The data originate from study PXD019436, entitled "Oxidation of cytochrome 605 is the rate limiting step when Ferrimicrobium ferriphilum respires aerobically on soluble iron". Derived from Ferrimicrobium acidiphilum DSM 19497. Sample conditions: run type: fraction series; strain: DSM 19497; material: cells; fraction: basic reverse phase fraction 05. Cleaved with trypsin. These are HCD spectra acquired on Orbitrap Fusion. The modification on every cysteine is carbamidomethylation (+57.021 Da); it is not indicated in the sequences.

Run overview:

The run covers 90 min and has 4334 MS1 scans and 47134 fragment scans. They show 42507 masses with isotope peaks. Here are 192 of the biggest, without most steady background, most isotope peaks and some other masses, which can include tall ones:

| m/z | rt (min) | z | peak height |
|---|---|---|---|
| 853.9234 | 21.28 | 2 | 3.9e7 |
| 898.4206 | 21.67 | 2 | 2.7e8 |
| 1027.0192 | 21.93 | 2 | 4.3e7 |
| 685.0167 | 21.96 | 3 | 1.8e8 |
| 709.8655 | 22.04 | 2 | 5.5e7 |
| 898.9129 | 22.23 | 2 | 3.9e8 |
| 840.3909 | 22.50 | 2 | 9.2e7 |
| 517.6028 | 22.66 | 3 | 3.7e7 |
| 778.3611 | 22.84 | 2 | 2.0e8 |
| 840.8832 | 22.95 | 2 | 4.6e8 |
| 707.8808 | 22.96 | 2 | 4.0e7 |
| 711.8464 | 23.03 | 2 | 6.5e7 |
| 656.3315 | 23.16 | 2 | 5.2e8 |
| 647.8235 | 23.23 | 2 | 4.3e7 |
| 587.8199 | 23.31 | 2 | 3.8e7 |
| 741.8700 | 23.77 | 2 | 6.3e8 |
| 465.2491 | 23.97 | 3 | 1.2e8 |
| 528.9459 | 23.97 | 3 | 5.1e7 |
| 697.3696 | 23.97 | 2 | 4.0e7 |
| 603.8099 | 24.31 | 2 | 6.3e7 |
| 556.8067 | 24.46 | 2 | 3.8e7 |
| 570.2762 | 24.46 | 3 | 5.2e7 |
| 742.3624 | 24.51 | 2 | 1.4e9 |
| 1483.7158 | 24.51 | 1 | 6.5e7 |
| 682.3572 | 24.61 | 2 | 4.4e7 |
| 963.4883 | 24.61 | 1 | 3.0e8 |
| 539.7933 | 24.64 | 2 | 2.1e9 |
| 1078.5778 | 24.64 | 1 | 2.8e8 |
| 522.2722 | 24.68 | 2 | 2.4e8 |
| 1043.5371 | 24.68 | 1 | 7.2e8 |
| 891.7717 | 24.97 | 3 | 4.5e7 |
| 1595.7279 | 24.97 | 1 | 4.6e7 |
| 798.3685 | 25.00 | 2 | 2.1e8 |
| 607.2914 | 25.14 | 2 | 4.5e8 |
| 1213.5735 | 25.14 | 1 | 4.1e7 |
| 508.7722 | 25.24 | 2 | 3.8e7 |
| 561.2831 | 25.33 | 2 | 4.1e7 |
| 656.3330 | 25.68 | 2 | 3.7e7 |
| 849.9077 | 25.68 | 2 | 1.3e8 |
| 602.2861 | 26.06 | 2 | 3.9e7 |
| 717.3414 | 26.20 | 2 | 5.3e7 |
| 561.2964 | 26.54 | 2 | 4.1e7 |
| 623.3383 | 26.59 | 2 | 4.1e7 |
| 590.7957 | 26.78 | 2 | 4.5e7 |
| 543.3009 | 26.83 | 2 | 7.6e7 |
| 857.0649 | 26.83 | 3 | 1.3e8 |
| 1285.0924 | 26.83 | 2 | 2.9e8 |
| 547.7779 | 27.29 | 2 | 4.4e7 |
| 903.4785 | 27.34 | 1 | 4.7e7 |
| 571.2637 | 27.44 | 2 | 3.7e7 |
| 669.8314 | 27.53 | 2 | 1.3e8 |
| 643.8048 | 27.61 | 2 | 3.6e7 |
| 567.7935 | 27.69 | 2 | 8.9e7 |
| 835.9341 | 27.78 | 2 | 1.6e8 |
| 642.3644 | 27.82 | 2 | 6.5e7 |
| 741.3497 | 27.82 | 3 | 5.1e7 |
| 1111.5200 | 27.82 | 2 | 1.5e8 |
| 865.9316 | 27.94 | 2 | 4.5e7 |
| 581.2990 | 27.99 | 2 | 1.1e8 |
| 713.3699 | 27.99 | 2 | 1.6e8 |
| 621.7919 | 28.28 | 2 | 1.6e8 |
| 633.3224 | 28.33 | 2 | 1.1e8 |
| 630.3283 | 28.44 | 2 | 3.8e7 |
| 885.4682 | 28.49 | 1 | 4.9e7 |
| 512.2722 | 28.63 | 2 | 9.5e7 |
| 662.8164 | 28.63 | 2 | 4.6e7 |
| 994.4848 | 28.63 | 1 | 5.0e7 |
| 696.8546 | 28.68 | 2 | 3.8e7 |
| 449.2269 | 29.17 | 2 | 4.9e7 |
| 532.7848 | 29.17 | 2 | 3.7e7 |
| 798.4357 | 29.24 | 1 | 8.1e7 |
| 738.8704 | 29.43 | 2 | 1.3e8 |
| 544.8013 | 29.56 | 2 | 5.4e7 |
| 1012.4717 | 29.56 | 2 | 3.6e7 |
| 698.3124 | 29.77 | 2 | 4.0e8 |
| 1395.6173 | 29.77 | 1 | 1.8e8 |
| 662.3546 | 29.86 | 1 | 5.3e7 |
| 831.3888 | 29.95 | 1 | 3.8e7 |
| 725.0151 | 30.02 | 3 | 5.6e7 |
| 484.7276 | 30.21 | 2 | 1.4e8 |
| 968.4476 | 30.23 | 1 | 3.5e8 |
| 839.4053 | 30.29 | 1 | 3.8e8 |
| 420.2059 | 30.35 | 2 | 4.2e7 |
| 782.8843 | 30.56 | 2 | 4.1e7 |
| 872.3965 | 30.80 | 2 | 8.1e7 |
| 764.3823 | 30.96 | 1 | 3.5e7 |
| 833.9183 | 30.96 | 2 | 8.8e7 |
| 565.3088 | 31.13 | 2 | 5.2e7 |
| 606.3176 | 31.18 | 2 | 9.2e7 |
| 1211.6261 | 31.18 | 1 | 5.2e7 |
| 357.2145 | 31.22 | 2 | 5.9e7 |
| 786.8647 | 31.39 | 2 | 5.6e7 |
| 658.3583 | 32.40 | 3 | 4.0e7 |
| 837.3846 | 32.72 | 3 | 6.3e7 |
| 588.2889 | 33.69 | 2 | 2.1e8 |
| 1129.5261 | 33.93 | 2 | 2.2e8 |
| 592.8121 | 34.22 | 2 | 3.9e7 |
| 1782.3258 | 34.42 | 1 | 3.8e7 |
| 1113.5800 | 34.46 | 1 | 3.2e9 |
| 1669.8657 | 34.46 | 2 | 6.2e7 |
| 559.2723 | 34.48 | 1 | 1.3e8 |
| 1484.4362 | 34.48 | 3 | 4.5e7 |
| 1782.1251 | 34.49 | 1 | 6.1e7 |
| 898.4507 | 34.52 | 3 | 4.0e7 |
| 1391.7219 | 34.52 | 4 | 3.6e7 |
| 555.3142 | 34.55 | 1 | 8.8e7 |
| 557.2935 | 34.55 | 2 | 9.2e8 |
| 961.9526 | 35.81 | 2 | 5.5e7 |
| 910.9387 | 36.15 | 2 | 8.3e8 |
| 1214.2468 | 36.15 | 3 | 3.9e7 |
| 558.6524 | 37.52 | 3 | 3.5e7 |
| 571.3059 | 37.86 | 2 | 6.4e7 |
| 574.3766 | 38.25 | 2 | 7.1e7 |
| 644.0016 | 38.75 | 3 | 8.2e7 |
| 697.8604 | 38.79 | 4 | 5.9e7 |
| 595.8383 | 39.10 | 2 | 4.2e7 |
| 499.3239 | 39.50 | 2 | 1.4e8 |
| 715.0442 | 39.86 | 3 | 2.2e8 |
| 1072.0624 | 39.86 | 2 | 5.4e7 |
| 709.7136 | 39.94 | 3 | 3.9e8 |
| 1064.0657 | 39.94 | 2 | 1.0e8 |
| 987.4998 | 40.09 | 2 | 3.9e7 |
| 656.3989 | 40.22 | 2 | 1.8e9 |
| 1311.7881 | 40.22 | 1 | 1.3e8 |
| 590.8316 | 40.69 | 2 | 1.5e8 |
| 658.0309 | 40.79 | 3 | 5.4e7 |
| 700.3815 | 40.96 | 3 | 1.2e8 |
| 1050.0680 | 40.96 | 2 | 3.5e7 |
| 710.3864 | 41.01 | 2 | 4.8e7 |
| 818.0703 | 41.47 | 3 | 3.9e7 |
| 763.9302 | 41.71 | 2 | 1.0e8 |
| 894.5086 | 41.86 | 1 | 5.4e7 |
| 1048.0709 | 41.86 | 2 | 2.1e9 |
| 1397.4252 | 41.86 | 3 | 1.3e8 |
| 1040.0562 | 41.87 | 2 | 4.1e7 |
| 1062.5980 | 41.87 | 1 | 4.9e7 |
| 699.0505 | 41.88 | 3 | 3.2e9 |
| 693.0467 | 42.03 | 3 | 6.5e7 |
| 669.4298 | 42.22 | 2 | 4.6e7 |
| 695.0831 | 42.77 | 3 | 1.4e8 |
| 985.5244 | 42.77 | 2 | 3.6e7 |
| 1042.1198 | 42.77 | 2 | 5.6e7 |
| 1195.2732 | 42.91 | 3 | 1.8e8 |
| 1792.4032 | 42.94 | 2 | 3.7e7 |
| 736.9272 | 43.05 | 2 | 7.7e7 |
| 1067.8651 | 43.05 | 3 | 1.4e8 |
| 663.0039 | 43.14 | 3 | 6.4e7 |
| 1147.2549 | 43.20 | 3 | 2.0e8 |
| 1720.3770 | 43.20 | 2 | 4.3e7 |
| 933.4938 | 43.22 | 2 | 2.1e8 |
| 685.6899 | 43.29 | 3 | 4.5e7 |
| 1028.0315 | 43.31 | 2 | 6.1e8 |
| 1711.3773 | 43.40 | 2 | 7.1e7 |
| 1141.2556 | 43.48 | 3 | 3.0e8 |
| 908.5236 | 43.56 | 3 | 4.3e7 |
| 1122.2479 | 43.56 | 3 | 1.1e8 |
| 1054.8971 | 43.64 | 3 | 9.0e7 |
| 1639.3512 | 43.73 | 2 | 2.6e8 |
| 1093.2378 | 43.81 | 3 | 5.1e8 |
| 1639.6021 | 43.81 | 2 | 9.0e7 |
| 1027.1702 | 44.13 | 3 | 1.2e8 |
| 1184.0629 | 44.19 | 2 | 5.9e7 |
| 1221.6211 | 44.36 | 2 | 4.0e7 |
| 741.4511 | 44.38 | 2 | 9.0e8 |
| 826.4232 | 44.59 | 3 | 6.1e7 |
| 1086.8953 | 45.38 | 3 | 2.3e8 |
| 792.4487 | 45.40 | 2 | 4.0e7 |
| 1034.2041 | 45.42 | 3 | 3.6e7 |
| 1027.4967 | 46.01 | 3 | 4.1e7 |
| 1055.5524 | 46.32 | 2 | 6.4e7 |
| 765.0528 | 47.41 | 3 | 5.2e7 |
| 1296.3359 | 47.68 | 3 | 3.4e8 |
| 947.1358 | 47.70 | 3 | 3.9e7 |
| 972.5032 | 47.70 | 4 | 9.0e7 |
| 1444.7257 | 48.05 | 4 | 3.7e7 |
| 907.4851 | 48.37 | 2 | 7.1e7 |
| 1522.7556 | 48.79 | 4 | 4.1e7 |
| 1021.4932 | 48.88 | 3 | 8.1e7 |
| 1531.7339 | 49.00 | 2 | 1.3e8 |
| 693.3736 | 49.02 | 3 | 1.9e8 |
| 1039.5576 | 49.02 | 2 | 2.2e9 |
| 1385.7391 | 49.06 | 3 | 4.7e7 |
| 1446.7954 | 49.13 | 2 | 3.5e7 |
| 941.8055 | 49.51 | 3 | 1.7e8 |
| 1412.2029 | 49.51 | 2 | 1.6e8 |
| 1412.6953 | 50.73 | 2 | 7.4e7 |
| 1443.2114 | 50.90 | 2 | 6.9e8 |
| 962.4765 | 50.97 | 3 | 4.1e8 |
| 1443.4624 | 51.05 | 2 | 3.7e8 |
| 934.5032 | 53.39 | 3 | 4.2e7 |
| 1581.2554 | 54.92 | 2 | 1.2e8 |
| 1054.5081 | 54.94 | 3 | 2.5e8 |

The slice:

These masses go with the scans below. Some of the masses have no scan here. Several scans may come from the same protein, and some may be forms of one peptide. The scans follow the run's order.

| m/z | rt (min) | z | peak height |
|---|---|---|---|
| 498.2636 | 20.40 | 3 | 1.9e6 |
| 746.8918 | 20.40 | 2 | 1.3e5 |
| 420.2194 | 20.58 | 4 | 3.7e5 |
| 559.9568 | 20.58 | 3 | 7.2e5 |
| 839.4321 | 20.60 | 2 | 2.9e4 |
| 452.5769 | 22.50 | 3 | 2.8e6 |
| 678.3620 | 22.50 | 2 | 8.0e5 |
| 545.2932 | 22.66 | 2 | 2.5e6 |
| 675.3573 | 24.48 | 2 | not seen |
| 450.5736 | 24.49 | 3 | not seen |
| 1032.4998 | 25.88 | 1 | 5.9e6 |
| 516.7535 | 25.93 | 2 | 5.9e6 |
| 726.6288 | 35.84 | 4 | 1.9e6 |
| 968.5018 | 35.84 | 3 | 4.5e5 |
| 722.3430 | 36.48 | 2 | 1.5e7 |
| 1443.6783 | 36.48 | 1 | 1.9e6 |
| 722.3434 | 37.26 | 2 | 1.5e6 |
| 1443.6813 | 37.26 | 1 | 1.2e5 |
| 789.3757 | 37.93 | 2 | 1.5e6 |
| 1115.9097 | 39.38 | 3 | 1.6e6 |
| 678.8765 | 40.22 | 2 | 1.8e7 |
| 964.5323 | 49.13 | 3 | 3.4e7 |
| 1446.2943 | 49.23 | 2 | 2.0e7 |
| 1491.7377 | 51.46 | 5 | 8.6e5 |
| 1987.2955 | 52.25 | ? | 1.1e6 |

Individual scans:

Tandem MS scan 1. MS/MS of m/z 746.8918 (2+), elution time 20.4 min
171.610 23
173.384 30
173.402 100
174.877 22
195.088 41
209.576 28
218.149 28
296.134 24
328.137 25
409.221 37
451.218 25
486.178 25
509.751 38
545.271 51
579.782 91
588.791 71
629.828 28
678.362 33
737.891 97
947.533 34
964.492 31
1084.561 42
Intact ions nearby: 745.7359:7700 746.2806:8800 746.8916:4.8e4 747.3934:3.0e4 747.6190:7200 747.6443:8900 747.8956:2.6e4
Assignment: HGTIHETEIASVAK (very high)
Protein: D-alanyl-D-alanine carboxypeptidase (FEAC_08450, A0A0D8FWD0)
Explained peaks:
precursor-H2O++: 737.891
b11-H2O++: 579.782
b11++: 588.791
b10++: 545.271
y10: 1084.561
b2: 195.088
b9++: 509.751
b4: 409.221
y13++: 678.362
y2: 218.149
b3: 296.134

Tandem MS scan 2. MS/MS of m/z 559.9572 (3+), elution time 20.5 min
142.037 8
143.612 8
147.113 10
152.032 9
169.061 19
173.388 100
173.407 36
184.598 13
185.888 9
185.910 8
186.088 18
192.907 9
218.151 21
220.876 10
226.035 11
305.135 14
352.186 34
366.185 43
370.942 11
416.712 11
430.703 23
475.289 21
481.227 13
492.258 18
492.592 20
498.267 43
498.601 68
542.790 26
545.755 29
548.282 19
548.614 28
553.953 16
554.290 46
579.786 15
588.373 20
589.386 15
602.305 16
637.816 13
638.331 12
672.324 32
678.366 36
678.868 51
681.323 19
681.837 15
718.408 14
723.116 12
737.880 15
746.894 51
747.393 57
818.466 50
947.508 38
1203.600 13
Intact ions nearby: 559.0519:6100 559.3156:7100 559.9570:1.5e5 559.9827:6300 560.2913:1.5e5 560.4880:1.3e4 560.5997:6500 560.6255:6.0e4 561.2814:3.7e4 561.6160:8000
Against scan 1, this peptide measures about 185.08 Da heavier. The peaks in common include scan 1's y2 and y13++. Moved by the same mass, divided by the ion's charge: scan 1's b10++ to 637.816 (b12++ here), b11++ to 681.323 (b13++ here).
Assignment: GQHGTIHETEIASVAK (very high)
Protein: D-alanyl-D-alanine carboxypeptidase (FEAC_08450, A0A0D8FWD0)
Explained peaks:
y14+++ iso1: 498.601
y14++ iso1: 747.393
y14++: 746.894
y13++ iso1: 678.868
y8: 818.466
precursor-NH3+++: 554.290
y14+++: 498.267
b7++: 366.185
y9: 947.508
y13++: 678.366
b13-H2O++: 672.324
b10++: 545.755
y10++: 542.790
b8++: 430.703
y5: 475.289
y2: 218.151
y6: 588.373
b2-NH3: 169.061
b13++: 681.323
b2: 186.088
precursor-H2O+++: 553.953
y14-H2O++: 737.880
b3-H2O: 305.135
b12++: 637.816
b9++: 481.227
y1: 147.113

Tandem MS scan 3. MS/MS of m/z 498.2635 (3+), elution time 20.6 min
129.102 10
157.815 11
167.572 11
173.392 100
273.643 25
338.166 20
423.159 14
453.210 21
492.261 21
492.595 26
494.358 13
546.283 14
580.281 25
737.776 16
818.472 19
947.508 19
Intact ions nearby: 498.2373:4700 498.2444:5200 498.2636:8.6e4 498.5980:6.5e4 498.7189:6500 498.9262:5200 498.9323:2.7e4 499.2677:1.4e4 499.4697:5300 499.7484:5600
Relative to scan 2, the neutral mass is about 185.08 Da lighter. Shared peaks include that scan's y8 and y9. Moved by the same mass, divided by the ion's charge: that scan's b7++ to 273.643 (b5++ here), b8++ to 338.166 (b6++ here), b10++ to 453.210 (b8++ here).
Assignment: HGTIHETEIASVAK (low)
Protein: D-alanyl-D-alanine carboxypeptidase (FEAC_08450, A0A0D8FWD0), if the peptide is right
Explained peaks:
precursor-NH3+++: 492.595
b5++: 273.643
b8++: 453.210
precursor-H2O+++: 492.261
b6++: 338.166
y9: 947.508
y8: 818.472
b5: 546.283
y1-H2O: 129.102

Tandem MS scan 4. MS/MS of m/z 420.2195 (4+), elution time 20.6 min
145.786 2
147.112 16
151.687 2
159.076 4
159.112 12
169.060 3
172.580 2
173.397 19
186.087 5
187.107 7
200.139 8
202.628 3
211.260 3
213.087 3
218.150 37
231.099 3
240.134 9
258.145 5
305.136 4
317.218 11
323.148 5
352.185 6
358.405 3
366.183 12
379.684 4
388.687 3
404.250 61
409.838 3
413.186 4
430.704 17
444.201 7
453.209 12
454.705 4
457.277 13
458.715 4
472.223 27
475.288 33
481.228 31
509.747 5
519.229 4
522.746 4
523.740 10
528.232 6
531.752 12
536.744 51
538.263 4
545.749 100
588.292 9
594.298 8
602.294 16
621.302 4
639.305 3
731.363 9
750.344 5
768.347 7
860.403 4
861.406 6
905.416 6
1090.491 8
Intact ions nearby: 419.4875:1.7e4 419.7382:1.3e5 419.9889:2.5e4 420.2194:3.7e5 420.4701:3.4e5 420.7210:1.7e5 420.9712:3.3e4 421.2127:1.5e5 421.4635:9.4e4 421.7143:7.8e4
Same neutral mass as scan 2, in a different charge state and at about the same time. Recurring here: scan 2's b2, b7++, b8++, b9++, b10++, y1, y2 and y5.
Assignment: GQHGTIHETEIASVAK (very high)
Protein: D-alanyl-D-alanine carboxypeptidase (FEAC_08450, A0A0D8FWD0)
Explained peaks:
b10++: 545.749
y4: 404.250
b10-H2O++: 536.744
y2: 218.150
y5: 475.288
b9++: 481.228
b9-H2O++: 472.223
b8++: 430.704
y1: 147.112
b11++: 602.294
y5-H2O: 457.277
b7++: 366.183
y3++: 159.112
y3: 317.218
ASV-H2O internal: 240.134
b7: 731.363
y2-H2O: 200.139
b6: 594.298
b10: 1090.491
SV internal: 187.107
ASV internal: 258.145
b2: 186.087
b3: 323.148
b8: 860.403
GT internal: 159.076
b3-H2O: 305.136
ET-H2O internal: 213.087
b2-NH3: 169.060
ET internal: 231.099
y4++: 202.628

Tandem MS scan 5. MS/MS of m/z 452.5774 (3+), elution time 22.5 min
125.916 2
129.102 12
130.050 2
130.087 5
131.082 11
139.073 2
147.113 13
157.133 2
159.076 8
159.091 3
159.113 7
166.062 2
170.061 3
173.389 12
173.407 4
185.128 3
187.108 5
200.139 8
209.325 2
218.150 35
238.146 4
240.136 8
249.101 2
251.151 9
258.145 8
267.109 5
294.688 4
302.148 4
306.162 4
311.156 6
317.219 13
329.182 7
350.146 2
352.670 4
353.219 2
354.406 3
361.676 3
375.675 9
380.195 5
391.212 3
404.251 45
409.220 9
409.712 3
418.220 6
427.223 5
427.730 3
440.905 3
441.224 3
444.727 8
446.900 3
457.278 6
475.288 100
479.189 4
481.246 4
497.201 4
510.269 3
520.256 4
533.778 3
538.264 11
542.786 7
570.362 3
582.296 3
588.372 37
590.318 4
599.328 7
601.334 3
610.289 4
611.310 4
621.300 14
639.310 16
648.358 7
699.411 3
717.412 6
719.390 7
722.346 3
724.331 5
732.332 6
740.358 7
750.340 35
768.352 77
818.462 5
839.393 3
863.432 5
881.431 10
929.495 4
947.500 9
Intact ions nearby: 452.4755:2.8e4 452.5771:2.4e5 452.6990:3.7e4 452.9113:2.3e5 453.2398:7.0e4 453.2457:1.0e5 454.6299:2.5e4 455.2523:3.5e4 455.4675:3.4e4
Relative to scan 1, the neutral mass is about 137.06 Da lighter. Recurring here: scan 1's y2. Moved by the same mass, divided by the ion's charge: that scan's b3 to 159.076 (b2 here), b9++ to 441.224 (b8++ here), b11++ to 520.256 (b10++ here), y10 to 947.500 (y9 here).
Assignment: GTIHETEIASVAK (very high)
Protein: D-alanyl-D-alanine carboxypeptidase (FEAC_08450, A0A0D8FWD0)
Explained peaks:
y5: 475.288
b7: 768.352
y4: 404.251
y6: 588.372
b7-H2O: 750.340
y2: 218.150
b6: 639.310
b6-H2O: 621.300
y1: 147.113
y3: 317.219
y1-H2O: 129.102
b5: 538.264
a2: 131.082
b8: 881.431
b7-H2O++: 375.675
IH internal: 251.151
b4: 409.220
y9: 947.500
b2: 159.076
ASV-H2O internal: 240.136
ASV internal: 258.145
y2-H2O: 200.139
ASVA internal: 329.182
y11++: 599.328
y10++: 542.786
a7: 740.358
y3++: 159.113
y7: 717.412
b6-H2O++: 311.156
y5-H2O: 457.278
y1-NH3: 130.087
HE internal: 267.109
SV internal: 187.108
b8-H2O: 863.432
IHE internal: 380.195
y8: 818.462
HETE internal: 497.201
y9-H2O: 929.495
y11-H2O++: 590.318
y6++: 294.688
y5++: 238.146
b10++: 520.256
a5: 510.269
y7-H2O: 699.411
b4-H2O: 391.212
y6-H2O: 570.362
y10-H2O++: 533.778
IA internal: 185.128
precursor-NH3+++: 446.900
b8++: 441.224
IA-CO internal: 157.133

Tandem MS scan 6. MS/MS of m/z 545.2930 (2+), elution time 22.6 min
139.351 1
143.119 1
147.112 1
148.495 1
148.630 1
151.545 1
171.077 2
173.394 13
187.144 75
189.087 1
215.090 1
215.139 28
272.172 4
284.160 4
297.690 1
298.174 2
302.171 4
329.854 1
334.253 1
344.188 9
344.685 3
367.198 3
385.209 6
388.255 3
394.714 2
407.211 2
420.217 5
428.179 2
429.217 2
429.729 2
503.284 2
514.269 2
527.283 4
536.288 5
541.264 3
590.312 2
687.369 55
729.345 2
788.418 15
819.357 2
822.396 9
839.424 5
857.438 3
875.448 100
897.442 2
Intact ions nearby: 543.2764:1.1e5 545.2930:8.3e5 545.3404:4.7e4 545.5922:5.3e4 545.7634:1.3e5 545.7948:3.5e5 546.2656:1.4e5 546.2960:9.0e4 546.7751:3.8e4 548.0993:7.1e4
Assignment: TLSTPSDQLK (very high)
Protein: D-alanyl-D-alanine carboxypeptidase (FEAC_08450, A0A0D8FWD0)
Explained peaks:
y8: 875.448
a2: 187.144
y6: 687.369
b2: 215.139
y7: 788.418
y6++: 344.188
b4-H2O: 385.209
precursor-H2O++: 536.288
b3-H2O: 284.160
b3: 302.171
y8-H2O: 857.438
y3: 388.255
PSDQL internal: 541.264
PSDQ internal: 428.179
ST-H2O internal: 171.077
y7++: 394.714
y5: 590.312
y4: 503.284
ST internal: 189.087
y1: 147.112

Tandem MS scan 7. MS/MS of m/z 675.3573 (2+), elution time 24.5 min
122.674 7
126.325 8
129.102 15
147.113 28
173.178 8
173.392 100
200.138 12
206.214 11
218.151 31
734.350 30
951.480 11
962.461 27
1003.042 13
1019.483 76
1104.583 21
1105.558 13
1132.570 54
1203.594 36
Assignment: VRDYAEVEGIAK (high)
Protein: Holliday junction branch migration complex subunit RuvB (ruvB, A0A0D8FXB2)
Explained peaks:
b9: 1019.483
b10: 1132.570
b11: 1203.594
y2: 218.151
b6: 734.350
y1: 147.113
b8: 962.461
y1-H2O: 129.102
y2-H2O: 200.138

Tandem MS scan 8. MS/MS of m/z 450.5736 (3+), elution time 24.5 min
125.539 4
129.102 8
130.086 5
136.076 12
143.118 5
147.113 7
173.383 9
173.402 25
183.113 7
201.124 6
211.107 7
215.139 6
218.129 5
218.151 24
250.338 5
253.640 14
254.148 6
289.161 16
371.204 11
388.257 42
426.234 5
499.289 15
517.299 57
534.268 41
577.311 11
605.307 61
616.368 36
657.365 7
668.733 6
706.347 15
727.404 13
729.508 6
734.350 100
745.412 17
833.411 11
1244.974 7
The same neutral mass as scan 7, in a different charge state and at about the same time. The peaks in common include scan 7's b6, y1 and y2.
Assignment: VRDYAEVEGIAK (very high)
Protein: Holliday junction branch migration complex subunit RuvB (ruvB, A0A0D8FXB2)
Explained peaks:
b6: 734.350
b5: 605.307
y5: 517.299
y4: 388.257
b4: 534.268
y6: 616.368
y2: 218.151
y7: 745.412
y5-H2O: 499.289
y7-H2O: 727.404
immonium Y: 136.076
b7: 833.411
b3: 371.204
a5: 577.311
y1-H2O: 129.102
y1: 147.113
y2-NH3: 201.124
y1-NH3: 130.086

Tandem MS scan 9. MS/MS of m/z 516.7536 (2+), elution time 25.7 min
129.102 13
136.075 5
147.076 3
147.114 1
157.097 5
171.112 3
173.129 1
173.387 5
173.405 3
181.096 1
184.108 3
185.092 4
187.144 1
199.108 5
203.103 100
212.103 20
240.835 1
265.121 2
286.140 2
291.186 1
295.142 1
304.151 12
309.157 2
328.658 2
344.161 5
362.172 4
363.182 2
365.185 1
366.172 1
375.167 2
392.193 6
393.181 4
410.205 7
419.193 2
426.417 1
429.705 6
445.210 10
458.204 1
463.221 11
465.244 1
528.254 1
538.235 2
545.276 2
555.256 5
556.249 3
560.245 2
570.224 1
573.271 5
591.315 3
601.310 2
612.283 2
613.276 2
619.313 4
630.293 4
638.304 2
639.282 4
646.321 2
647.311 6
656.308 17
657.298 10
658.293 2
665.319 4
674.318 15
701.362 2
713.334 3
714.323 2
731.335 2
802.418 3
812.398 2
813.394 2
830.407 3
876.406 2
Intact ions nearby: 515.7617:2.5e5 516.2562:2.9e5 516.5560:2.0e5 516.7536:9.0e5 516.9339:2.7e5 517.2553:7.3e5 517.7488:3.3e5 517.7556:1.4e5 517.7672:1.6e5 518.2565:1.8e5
Assignment: GVPNPTYTPS (very high)
Protein: D-alanyl-D-alanine carboxypeptidase (FEAC_08450, A0A0D8FWD0)
Explained peaks:
y2: 203.103
PN internal: 212.103
PNPTYT internal: 674.318
a2: 129.102
y3: 304.151
PTYT internal: 463.221
PNPT internal: 410.205
y6-H2O: 647.311
PT internal: 199.108
PNPTY internal: 573.271
immonium Y: 136.075
b2: 157.097
PTY-H2O internal: 344.161
PTY internal: 362.172
y6: 665.319
y2-H2O: 185.092
PN-CO internal: 184.108
PT-CO internal: 171.112
b8: 830.407
b8-NH3: 813.394
b8-H2O: 812.398
TY internal: 265.121
y3-H2O: 286.140
y8: 876.406
PNP internal: 309.157
b5: 465.244
PT-H2O internal: 181.096

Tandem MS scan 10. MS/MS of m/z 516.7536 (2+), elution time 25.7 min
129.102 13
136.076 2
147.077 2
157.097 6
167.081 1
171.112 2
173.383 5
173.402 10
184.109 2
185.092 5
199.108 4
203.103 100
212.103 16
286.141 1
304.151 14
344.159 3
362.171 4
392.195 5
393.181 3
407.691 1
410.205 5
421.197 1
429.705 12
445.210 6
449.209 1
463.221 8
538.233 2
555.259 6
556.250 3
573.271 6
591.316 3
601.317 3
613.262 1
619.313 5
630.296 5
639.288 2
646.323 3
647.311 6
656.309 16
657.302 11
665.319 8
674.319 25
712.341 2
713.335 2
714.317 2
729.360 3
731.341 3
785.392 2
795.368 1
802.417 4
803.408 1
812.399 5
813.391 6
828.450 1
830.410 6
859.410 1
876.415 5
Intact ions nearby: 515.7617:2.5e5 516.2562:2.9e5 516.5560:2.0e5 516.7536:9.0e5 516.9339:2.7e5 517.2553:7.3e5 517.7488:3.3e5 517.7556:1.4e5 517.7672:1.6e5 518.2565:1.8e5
The same precursor as scan 9 and at about the same time. Recurring here: that scan's b2, b8, y2, y3, y6 and y8.
Assignment: GVPNPTYTPS (moderate)
Protein: D-alanyl-D-alanine carboxypeptidase (FEAC_08450, A0A0D8FWD0), if the peptide is right
Explained peaks:
y2: 203.103
PNPTYT internal: 674.319
PN internal: 212.103
y3: 304.151
a2: 129.102
PTYT internal: 463.221
y6: 665.319
y6-H2O: 647.311
PNPTY internal: 573.271
b8-NH3: 813.391
b2: 157.097
b8: 830.410
b8-H2O: 812.399
PNPT internal: 410.205
y8: 876.415
y2-H2O: 185.092
PTY internal: 362.171
a8: 802.417
PT internal: 199.108
b7: 729.360
immonium Y: 136.076
PN-CO internal: 184.109
PT-CO internal: 171.112
b7-NH3: 712.341
y4-H2O: 449.209
y3-H2O: 286.141

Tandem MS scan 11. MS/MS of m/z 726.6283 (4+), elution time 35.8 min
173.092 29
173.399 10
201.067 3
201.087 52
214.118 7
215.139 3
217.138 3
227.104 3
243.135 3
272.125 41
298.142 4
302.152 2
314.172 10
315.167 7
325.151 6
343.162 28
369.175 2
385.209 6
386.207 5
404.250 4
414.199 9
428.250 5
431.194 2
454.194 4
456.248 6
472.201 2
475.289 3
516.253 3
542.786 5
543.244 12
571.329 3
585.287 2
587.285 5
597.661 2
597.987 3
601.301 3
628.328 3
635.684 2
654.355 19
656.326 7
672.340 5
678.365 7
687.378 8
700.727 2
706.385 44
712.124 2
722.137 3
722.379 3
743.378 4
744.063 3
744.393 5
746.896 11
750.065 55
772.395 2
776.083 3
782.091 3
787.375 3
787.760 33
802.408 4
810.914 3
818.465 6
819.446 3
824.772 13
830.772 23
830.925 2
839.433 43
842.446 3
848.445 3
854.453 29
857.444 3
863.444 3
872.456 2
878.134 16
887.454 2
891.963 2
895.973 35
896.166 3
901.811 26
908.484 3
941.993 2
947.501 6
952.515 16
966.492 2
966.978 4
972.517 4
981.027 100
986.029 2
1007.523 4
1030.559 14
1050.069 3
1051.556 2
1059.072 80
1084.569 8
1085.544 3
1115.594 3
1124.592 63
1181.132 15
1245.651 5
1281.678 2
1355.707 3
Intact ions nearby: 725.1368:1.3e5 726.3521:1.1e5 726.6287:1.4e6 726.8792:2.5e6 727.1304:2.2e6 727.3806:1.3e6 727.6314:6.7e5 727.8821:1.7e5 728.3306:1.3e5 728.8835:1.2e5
Compared with scan 2, this peptide measures about 1225.63 Da heavier. The peaks in common include scan 2's y5, y8, y9, y10++, y13++ and y14++.
Assignment: AEAAAEIMGVGLLGQHGTIHETEIASVAK (very high)
Protein: D-alanyl-D-alanine carboxypeptidase (FEAC_08450, A0A0D8FWD0)
Explained peaks:
y19++: 981.027
y21++: 1059.072
y22++: 1124.592
y22+++: 750.065
b2: 201.087
y21+++: 706.385
y16++: 839.433
b3: 272.125
y17++: 895.973
y23+++: 787.760
a2: 173.092
y25+++: 854.453
b4: 343.162
y27+++: 901.811
y24+++: 830.772
y19+++: 654.355
y18++: 952.515
y26+++: 878.134
y23++: 1181.132
y20++: 1030.559
b6: 543.244
y14++: 746.896
AEI internal: 314.172
b5: 414.199
y20+++: 687.378
y10: 1084.569
y13++: 678.365
AAA internal: 214.118
b7: 656.326
a4: 315.167
y8: 818.465
y9: 947.501
b4-H2O: 325.151
AAEI internal: 385.209
y10++: 542.786
a5: 386.207
y24++: 1245.651
y15-NH3++: 802.408
y19-NH3++: 972.517
y4: 404.250
y15++: 810.914
precursor-NH3++++: 722.379
y13: 1355.707
TI internal: 215.139
b22-NH3++: 1085.544
y5: 475.289
y21-H2O++: 1050.069
b8: 787.375
EI internal: 243.135
y22-H2O++: 1115.594
a7: 628.328
y17-NH3++: 887.454
y16-NH3++: 830.925
y12-NH3: 1281.678
EIMG internal: 431.194
IMG internal: 302.152

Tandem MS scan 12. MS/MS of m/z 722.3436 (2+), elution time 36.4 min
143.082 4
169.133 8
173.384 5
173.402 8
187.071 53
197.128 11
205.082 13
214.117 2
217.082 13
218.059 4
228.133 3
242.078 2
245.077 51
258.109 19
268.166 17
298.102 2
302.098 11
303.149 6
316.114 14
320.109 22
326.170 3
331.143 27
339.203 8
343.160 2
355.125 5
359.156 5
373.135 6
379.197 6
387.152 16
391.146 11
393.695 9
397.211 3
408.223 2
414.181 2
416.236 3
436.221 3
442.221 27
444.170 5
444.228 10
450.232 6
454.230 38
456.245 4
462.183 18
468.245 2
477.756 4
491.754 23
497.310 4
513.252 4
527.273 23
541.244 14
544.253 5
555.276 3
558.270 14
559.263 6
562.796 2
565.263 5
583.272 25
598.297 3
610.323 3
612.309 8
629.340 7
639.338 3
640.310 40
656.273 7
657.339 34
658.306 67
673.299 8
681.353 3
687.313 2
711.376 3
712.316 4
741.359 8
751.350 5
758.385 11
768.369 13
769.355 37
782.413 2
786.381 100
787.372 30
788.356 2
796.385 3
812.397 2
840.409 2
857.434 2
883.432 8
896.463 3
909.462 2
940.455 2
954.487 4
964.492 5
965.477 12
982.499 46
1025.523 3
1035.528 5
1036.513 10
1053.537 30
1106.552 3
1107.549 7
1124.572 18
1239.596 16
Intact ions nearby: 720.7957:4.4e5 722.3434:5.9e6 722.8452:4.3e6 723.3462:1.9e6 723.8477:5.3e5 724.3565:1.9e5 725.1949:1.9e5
Assignment: CGILNVEPVAADQ[+0.9840]G (very high)
Protein: DUF4232 domain-containing protein (FEAC_03240, A0A0D8FYV9)
Explained peaks:
b7: 786.381
y7: 658.306
y2-H2O: 187.071
DQ[+0.9840] internal: 245.077
b9: 982.499
b6-NH3: 640.310
PVAAD internal: 454.230
b7-NH3: 769.355
b6: 657.339
b10: 1053.537
b3: 331.143
PVAADQ[+0.9840] internal: 583.272
y3: 320.109
AAD internal: 258.109
y5: 462.183
b11: 1124.572
PVA internal: 268.166
b12: 1239.596
AADQ[+0.9840] internal: 387.152
b5-NH3: 541.244
b5: 558.270
ADQ[+0.9840] internal: 316.114
y2: 205.082
DQ[+0.9840]-CO internal: 217.082
b7-H2O: 768.369
b9-NH3: 965.477
y3-H2O: 302.098
PV internal: 197.128
y4: 391.146
a7: 758.385
b4: 444.228
b10-NH3: 1036.513
PVAA internal: 339.203
b8: 883.432
PV-CO internal: 169.133
b11-NH3: 1107.549
a6: 629.340
a3: 303.149
y4-H2O: 373.135
b9-H2O: 964.492
b10-H2O: 1035.528
y5-H2O: 444.170
AA internal: 143.082
LNVE internal: 456.245
b2: 218.059
VEP internal: 326.170
a4: 416.236
LN internal: 228.133
EPVA internal: 397.211
NVE internal: 343.160
NV internal: 214.117

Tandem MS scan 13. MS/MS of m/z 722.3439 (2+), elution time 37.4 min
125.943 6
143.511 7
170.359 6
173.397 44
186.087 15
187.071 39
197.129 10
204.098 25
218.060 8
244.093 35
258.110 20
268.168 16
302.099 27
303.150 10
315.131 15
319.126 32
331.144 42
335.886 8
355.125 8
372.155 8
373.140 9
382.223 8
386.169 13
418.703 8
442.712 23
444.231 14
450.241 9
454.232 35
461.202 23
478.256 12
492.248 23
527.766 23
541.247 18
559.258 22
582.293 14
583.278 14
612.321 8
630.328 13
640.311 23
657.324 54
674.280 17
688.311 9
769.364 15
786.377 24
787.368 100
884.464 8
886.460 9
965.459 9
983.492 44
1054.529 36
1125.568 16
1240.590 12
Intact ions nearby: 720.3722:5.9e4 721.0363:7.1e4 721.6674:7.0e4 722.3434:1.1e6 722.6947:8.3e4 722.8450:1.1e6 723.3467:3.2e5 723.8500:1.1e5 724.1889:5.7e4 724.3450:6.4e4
The same precursor as scan 12. A modification may sit on another residue here, which would move the fragments between the two sites. The peaks in common include that scan's b2, b3 and b4.
Assignment: CGILN[+0.9840]VEPVAADQG (very high)
Protein: DUF4232 domain-containing protein (FEAC_03240, A0A0D8FYV9)
Explained peaks:
b7: 787.368
y7: 657.324
b9: 983.492
b3: 331.144
y2-NH3: 187.071
b10: 1054.529
DQ internal: 244.093
PVAAD internal: 454.232
y3: 319.126
y3-NH3: 302.099
y2: 204.098
y5: 461.202
b6-H2O: 640.311
b5: 559.258
AAD internal: 258.110
b5-H2O: 541.247
PVA internal: 268.168
b11: 1125.568
y2-H2O: 186.087
ADQ internal: 315.131
b7-H2O: 769.364
b4: 444.231
PVAADQ internal: 582.293
AADQ internal: 386.169
b12: 1240.590
a3: 303.150
PV internal: 197.129
y4-NH3: 373.140
y4-H2O: 372.155
b2: 218.060

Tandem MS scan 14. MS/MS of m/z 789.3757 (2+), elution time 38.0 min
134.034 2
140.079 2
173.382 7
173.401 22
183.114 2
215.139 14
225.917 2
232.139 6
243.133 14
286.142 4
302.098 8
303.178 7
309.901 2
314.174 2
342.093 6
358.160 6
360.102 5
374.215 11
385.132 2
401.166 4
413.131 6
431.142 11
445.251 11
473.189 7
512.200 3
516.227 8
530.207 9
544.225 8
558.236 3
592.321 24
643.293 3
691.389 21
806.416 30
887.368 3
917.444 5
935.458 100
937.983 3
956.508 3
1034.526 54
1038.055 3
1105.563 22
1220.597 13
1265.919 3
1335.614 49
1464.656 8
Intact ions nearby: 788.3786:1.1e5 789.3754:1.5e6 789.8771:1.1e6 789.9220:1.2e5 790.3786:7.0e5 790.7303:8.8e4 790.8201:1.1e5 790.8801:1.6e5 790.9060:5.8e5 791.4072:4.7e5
Assignment: unknown

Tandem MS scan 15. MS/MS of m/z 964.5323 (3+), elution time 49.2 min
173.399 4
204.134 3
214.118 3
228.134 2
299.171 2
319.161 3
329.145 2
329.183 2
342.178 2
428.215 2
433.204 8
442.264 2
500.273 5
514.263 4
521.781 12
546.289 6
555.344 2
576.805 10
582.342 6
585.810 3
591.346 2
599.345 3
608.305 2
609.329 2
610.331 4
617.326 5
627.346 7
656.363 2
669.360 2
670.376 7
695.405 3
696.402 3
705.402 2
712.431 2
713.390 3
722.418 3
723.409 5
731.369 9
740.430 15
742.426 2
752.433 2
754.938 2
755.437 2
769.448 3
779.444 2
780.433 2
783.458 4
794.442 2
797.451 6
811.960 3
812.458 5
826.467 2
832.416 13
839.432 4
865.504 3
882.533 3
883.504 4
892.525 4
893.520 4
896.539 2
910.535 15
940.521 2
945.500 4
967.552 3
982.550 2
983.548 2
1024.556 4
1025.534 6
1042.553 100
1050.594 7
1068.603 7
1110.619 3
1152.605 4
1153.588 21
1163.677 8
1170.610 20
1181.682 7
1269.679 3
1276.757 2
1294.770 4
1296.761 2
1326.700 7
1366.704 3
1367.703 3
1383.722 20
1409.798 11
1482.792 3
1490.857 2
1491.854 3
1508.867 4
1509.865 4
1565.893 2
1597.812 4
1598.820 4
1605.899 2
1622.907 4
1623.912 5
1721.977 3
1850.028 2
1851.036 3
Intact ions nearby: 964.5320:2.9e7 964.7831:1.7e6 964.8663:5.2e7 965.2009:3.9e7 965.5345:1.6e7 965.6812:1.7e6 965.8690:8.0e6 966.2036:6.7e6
Assignment: LGQSQLLGLGTILDVGGVQPLTNALNDGK (very high)
Protein: D-alanyl-D-alanine carboxypeptidase (FEAC_08450, A0A0D8FWD0)
Explained peaks:
y10: 1042.553
y11-NH3: 1153.588
y11: 1170.610
y14: 1383.722
b7: 740.430
b9: 910.535
y8: 832.416
y10++: 521.781
b14: 1409.798
y11-H2O++: 576.805
y7: 731.369
b12-H2O: 1163.677
y4: 433.204
b6: 627.346
b11-H2O: 1050.594
y13: 1326.700
b11: 1068.603
b12: 1181.682
y10-NH3: 1025.534
y5: 546.289
b8: 797.451
y6: 617.326
b7-NH3: 723.409
b17 iso1: 1623.912
b15 iso1: 1509.865
y9: 945.500
b15: 1508.867
b13: 1294.770
b17: 1622.907
y11-H2O: 1152.605
y16 iso1: 1598.820
b9-H2O iso1: 893.520
b9-H2O: 892.525
y16: 1597.812
b5: 514.263
b10: 967.552
y2: 204.134
VGG internal: 214.118
y12: 1269.679
b19 iso1: 1851.036
y3: 319.161
b15-H2O iso1: 1491.854
b7-H2O: 722.418
y15: 1482.792
y14-NH3 iso1: 1367.703
y11++: 585.810
b18: 1721.977
y14-NH3: 1366.704
b15-H2O: 1490.857
GGVQ internal: 342.178
b6-H2O: 609.329
b13-H2O: 1276.757
SQL internal: 329.183
a7: 712.431
b3: 299.171
VQ internal: 228.134
b8-H2O: 779.444
b16: 1565.893
b19: 1850.028
SQLL internal: 442.264
DVGG internal: 329.145

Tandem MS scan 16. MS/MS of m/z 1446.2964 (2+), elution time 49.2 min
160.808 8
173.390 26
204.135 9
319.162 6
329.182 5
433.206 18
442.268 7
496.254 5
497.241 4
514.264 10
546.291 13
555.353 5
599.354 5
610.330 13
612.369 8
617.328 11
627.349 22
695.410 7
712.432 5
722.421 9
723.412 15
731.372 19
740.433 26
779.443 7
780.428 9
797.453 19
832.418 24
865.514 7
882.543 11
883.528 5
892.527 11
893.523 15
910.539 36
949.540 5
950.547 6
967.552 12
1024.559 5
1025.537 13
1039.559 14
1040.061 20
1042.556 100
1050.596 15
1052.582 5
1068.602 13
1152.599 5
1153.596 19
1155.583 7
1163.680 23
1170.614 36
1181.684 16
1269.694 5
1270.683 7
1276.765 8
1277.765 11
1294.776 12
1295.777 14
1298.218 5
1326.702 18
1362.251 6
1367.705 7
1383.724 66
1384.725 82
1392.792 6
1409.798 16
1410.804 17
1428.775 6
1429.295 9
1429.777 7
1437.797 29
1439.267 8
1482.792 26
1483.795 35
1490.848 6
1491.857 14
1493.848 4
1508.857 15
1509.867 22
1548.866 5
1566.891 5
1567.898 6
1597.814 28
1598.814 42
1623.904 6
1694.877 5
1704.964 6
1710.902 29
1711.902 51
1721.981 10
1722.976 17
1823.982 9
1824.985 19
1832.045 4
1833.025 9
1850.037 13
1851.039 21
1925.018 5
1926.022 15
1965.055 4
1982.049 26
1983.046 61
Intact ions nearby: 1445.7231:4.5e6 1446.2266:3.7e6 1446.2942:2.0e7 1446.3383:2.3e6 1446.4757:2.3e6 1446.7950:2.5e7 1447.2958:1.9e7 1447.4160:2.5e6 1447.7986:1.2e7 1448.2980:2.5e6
Same neutral mass as scan 15, at another charge and at about the same time. Recurring here: that scan's y8, y10, y11, y12, y13, y14, y15 and y16.
Assignment: LGQSQLLGLGTILDVGGVQPLTNALNDGK (very high)
Protein: D-alanyl-D-alanine carboxypeptidase (FEAC_08450, A0A0D8FWD0)
Explained peaks:
y10: 1042.556
y14 iso1: 1384.725
y14: 1383.724
y20 iso1: 1983.046
y17 iso1: 1711.902
y16 iso1: 1598.814
y11: 1170.614
b9: 910.539
y15 iso1: 1483.795
y17: 1710.902
precursor-NH3++: 1437.797
y16: 1597.814
y20: 1982.049
y15: 1482.792
b7: 740.433
y8: 832.418
b12-H2O: 1163.680
b15 iso1: 1509.867
b6: 627.349
b19 iso1: 1851.039
y21-NH3++ iso1: 1040.061
b8: 797.453
y11-NH3: 1153.596
y7: 731.372
y18 iso1: 1824.985
y4: 433.206
y13: 1326.702
b18 iso1: 1722.976
b14 iso1: 1410.804
b14: 1409.798
b12: 1181.684
b11-H2O: 1050.596
b7-NH3: 723.412
b15: 1508.857
b9-NH3: 893.523
y21-NH3++: 1039.559
b15-NH3: 1491.857
b13 iso1: 1295.777
b6-NH3: 610.330
b19: 1850.037
b11: 1068.602
y5: 546.291
y10-NH3: 1025.537
b10: 967.552
b13: 1294.776
y6: 617.328
b13-NH3: 1277.765
a9: 882.543
b9-H2O: 892.527
b5: 514.264
b18: 1721.981
y18: 1823.982
b19-NH3: 1833.025
b7-H2O: 722.421
y2: 204.135
b8-NH3: 780.428
b13-H2O: 1276.765
b8-H2O: 779.443
SQLL internal: 442.268
b18-NH3: 1704.964
b15-H2O: 1490.848
b14-NH3: 1392.792
b10-NH3: 950.547
y3: 319.162
a7: 712.432
b16-NH3: 1548.866
a6: 599.354
y12: 1269.694
y19: 1925.018
y11-H2O: 1152.599
b10-H2O: 949.540
SQL internal: 329.182
b5-H2O: 496.254
y10-H2O: 1024.559
b5-NH3: 497.241
b19-H2O: 1832.045
y20-NH3: 1965.055

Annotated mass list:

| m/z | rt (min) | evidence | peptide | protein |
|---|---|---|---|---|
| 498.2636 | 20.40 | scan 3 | HGTIHETEIASVAK (uncertain) | D-alanyl-D-alanine carboxypeptidase (A0A0D8FWD0), if the peptide is right |
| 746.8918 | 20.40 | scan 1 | HGTIHETEIASVAK | D-alanyl-D-alanine carboxypeptidase (A0A0D8FWD0) |
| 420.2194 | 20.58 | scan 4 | GQHGTIHETEIASVAK | D-alanyl-D-alanine carboxypeptidase (A0A0D8FWD0) |
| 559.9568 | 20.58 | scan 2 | GQHGTIHETEIASVAK | D-alanyl-D-alanine carboxypeptidase (A0A0D8FWD0) |
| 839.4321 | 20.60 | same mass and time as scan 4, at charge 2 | GQHGTIHETEIASVAK | D-alanyl-D-alanine carboxypeptidase (A0A0D8FWD0) |
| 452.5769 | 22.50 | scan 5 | GTIHETEIASVAK | D-alanyl-D-alanine carboxypeptidase (A0A0D8FWD0) |
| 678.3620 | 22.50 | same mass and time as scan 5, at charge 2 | GTIHETEIASVAK | D-alanyl-D-alanine carboxypeptidase (A0A0D8FWD0) |
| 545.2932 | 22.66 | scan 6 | TLSTPSDQLK | D-alanyl-D-alanine carboxypeptidase (A0A0D8FWD0) |
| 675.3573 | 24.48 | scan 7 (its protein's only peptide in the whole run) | VRDYAEVEGIAK | ruvB (rests on one peptide) |
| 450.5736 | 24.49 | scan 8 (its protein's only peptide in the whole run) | VRDYAEVEGIAK | ruvB (rests on one peptide) |
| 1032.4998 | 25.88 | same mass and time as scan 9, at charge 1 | GVPNPTYTPS | D-alanyl-D-alanine carboxypeptidase (A0A0D8FWD0) |
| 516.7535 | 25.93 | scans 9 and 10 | GVPNPTYTPS | D-alanyl-D-alanine carboxypeptidase (A0A0D8FWD0) |
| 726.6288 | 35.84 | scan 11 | AEAAAEIMGVGLLGQHGTIHETEIASVAK | D-alanyl-D-alanine carboxypeptidase (A0A0D8FWD0) |
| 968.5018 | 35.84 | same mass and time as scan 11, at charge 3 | AEAAAEIMGVGLLGQHGTIHETEIASVAK | D-alanyl-D-alanine carboxypeptidase (A0A0D8FWD0) |
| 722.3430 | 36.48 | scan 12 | CGILNVEPVAADQ[+0.9840]G | DUF4232 domain-containing protein (A0A0D8FYV9) |
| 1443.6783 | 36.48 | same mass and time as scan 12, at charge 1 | CGILNVEPVAADQ[+0.9840]G | DUF4232 domain-containing protein (A0A0D8FYV9) |
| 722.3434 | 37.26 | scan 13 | CGILN[+0.9840]VEPVAADQG | DUF4232 domain-containing protein (A0A0D8FYV9) |
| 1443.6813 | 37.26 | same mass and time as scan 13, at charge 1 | CGILN[+0.9840]VEPVAADQG | DUF4232 domain-containing protein (A0A0D8FYV9) |
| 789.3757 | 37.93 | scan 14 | unknown | - |
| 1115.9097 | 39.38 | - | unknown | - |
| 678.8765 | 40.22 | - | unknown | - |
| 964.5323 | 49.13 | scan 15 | LGQSQLLGLGTILDVGGVQPLTNALNDGK | D-alanyl-D-alanine carboxypeptidase (A0A0D8FWD0) |
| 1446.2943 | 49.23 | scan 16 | LGQSQLLGLGTILDVGGVQPLTNALNDGK | D-alanyl-D-alanine carboxypeptidase (A0A0D8FWD0) |
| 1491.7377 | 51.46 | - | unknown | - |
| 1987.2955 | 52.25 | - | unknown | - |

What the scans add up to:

- Scans 1, 2, 4, 5, 6, 9, 11, 15 and 16: 7 peptides of D-alanyl-D-alanine carboxypeptidase (FEAC_08450, A0A0D8FWD0). These scans cover residues 51-60, 80-108, 219-228 and 289-317 of its 421 residues. Scans 3 and 10 may belong here too.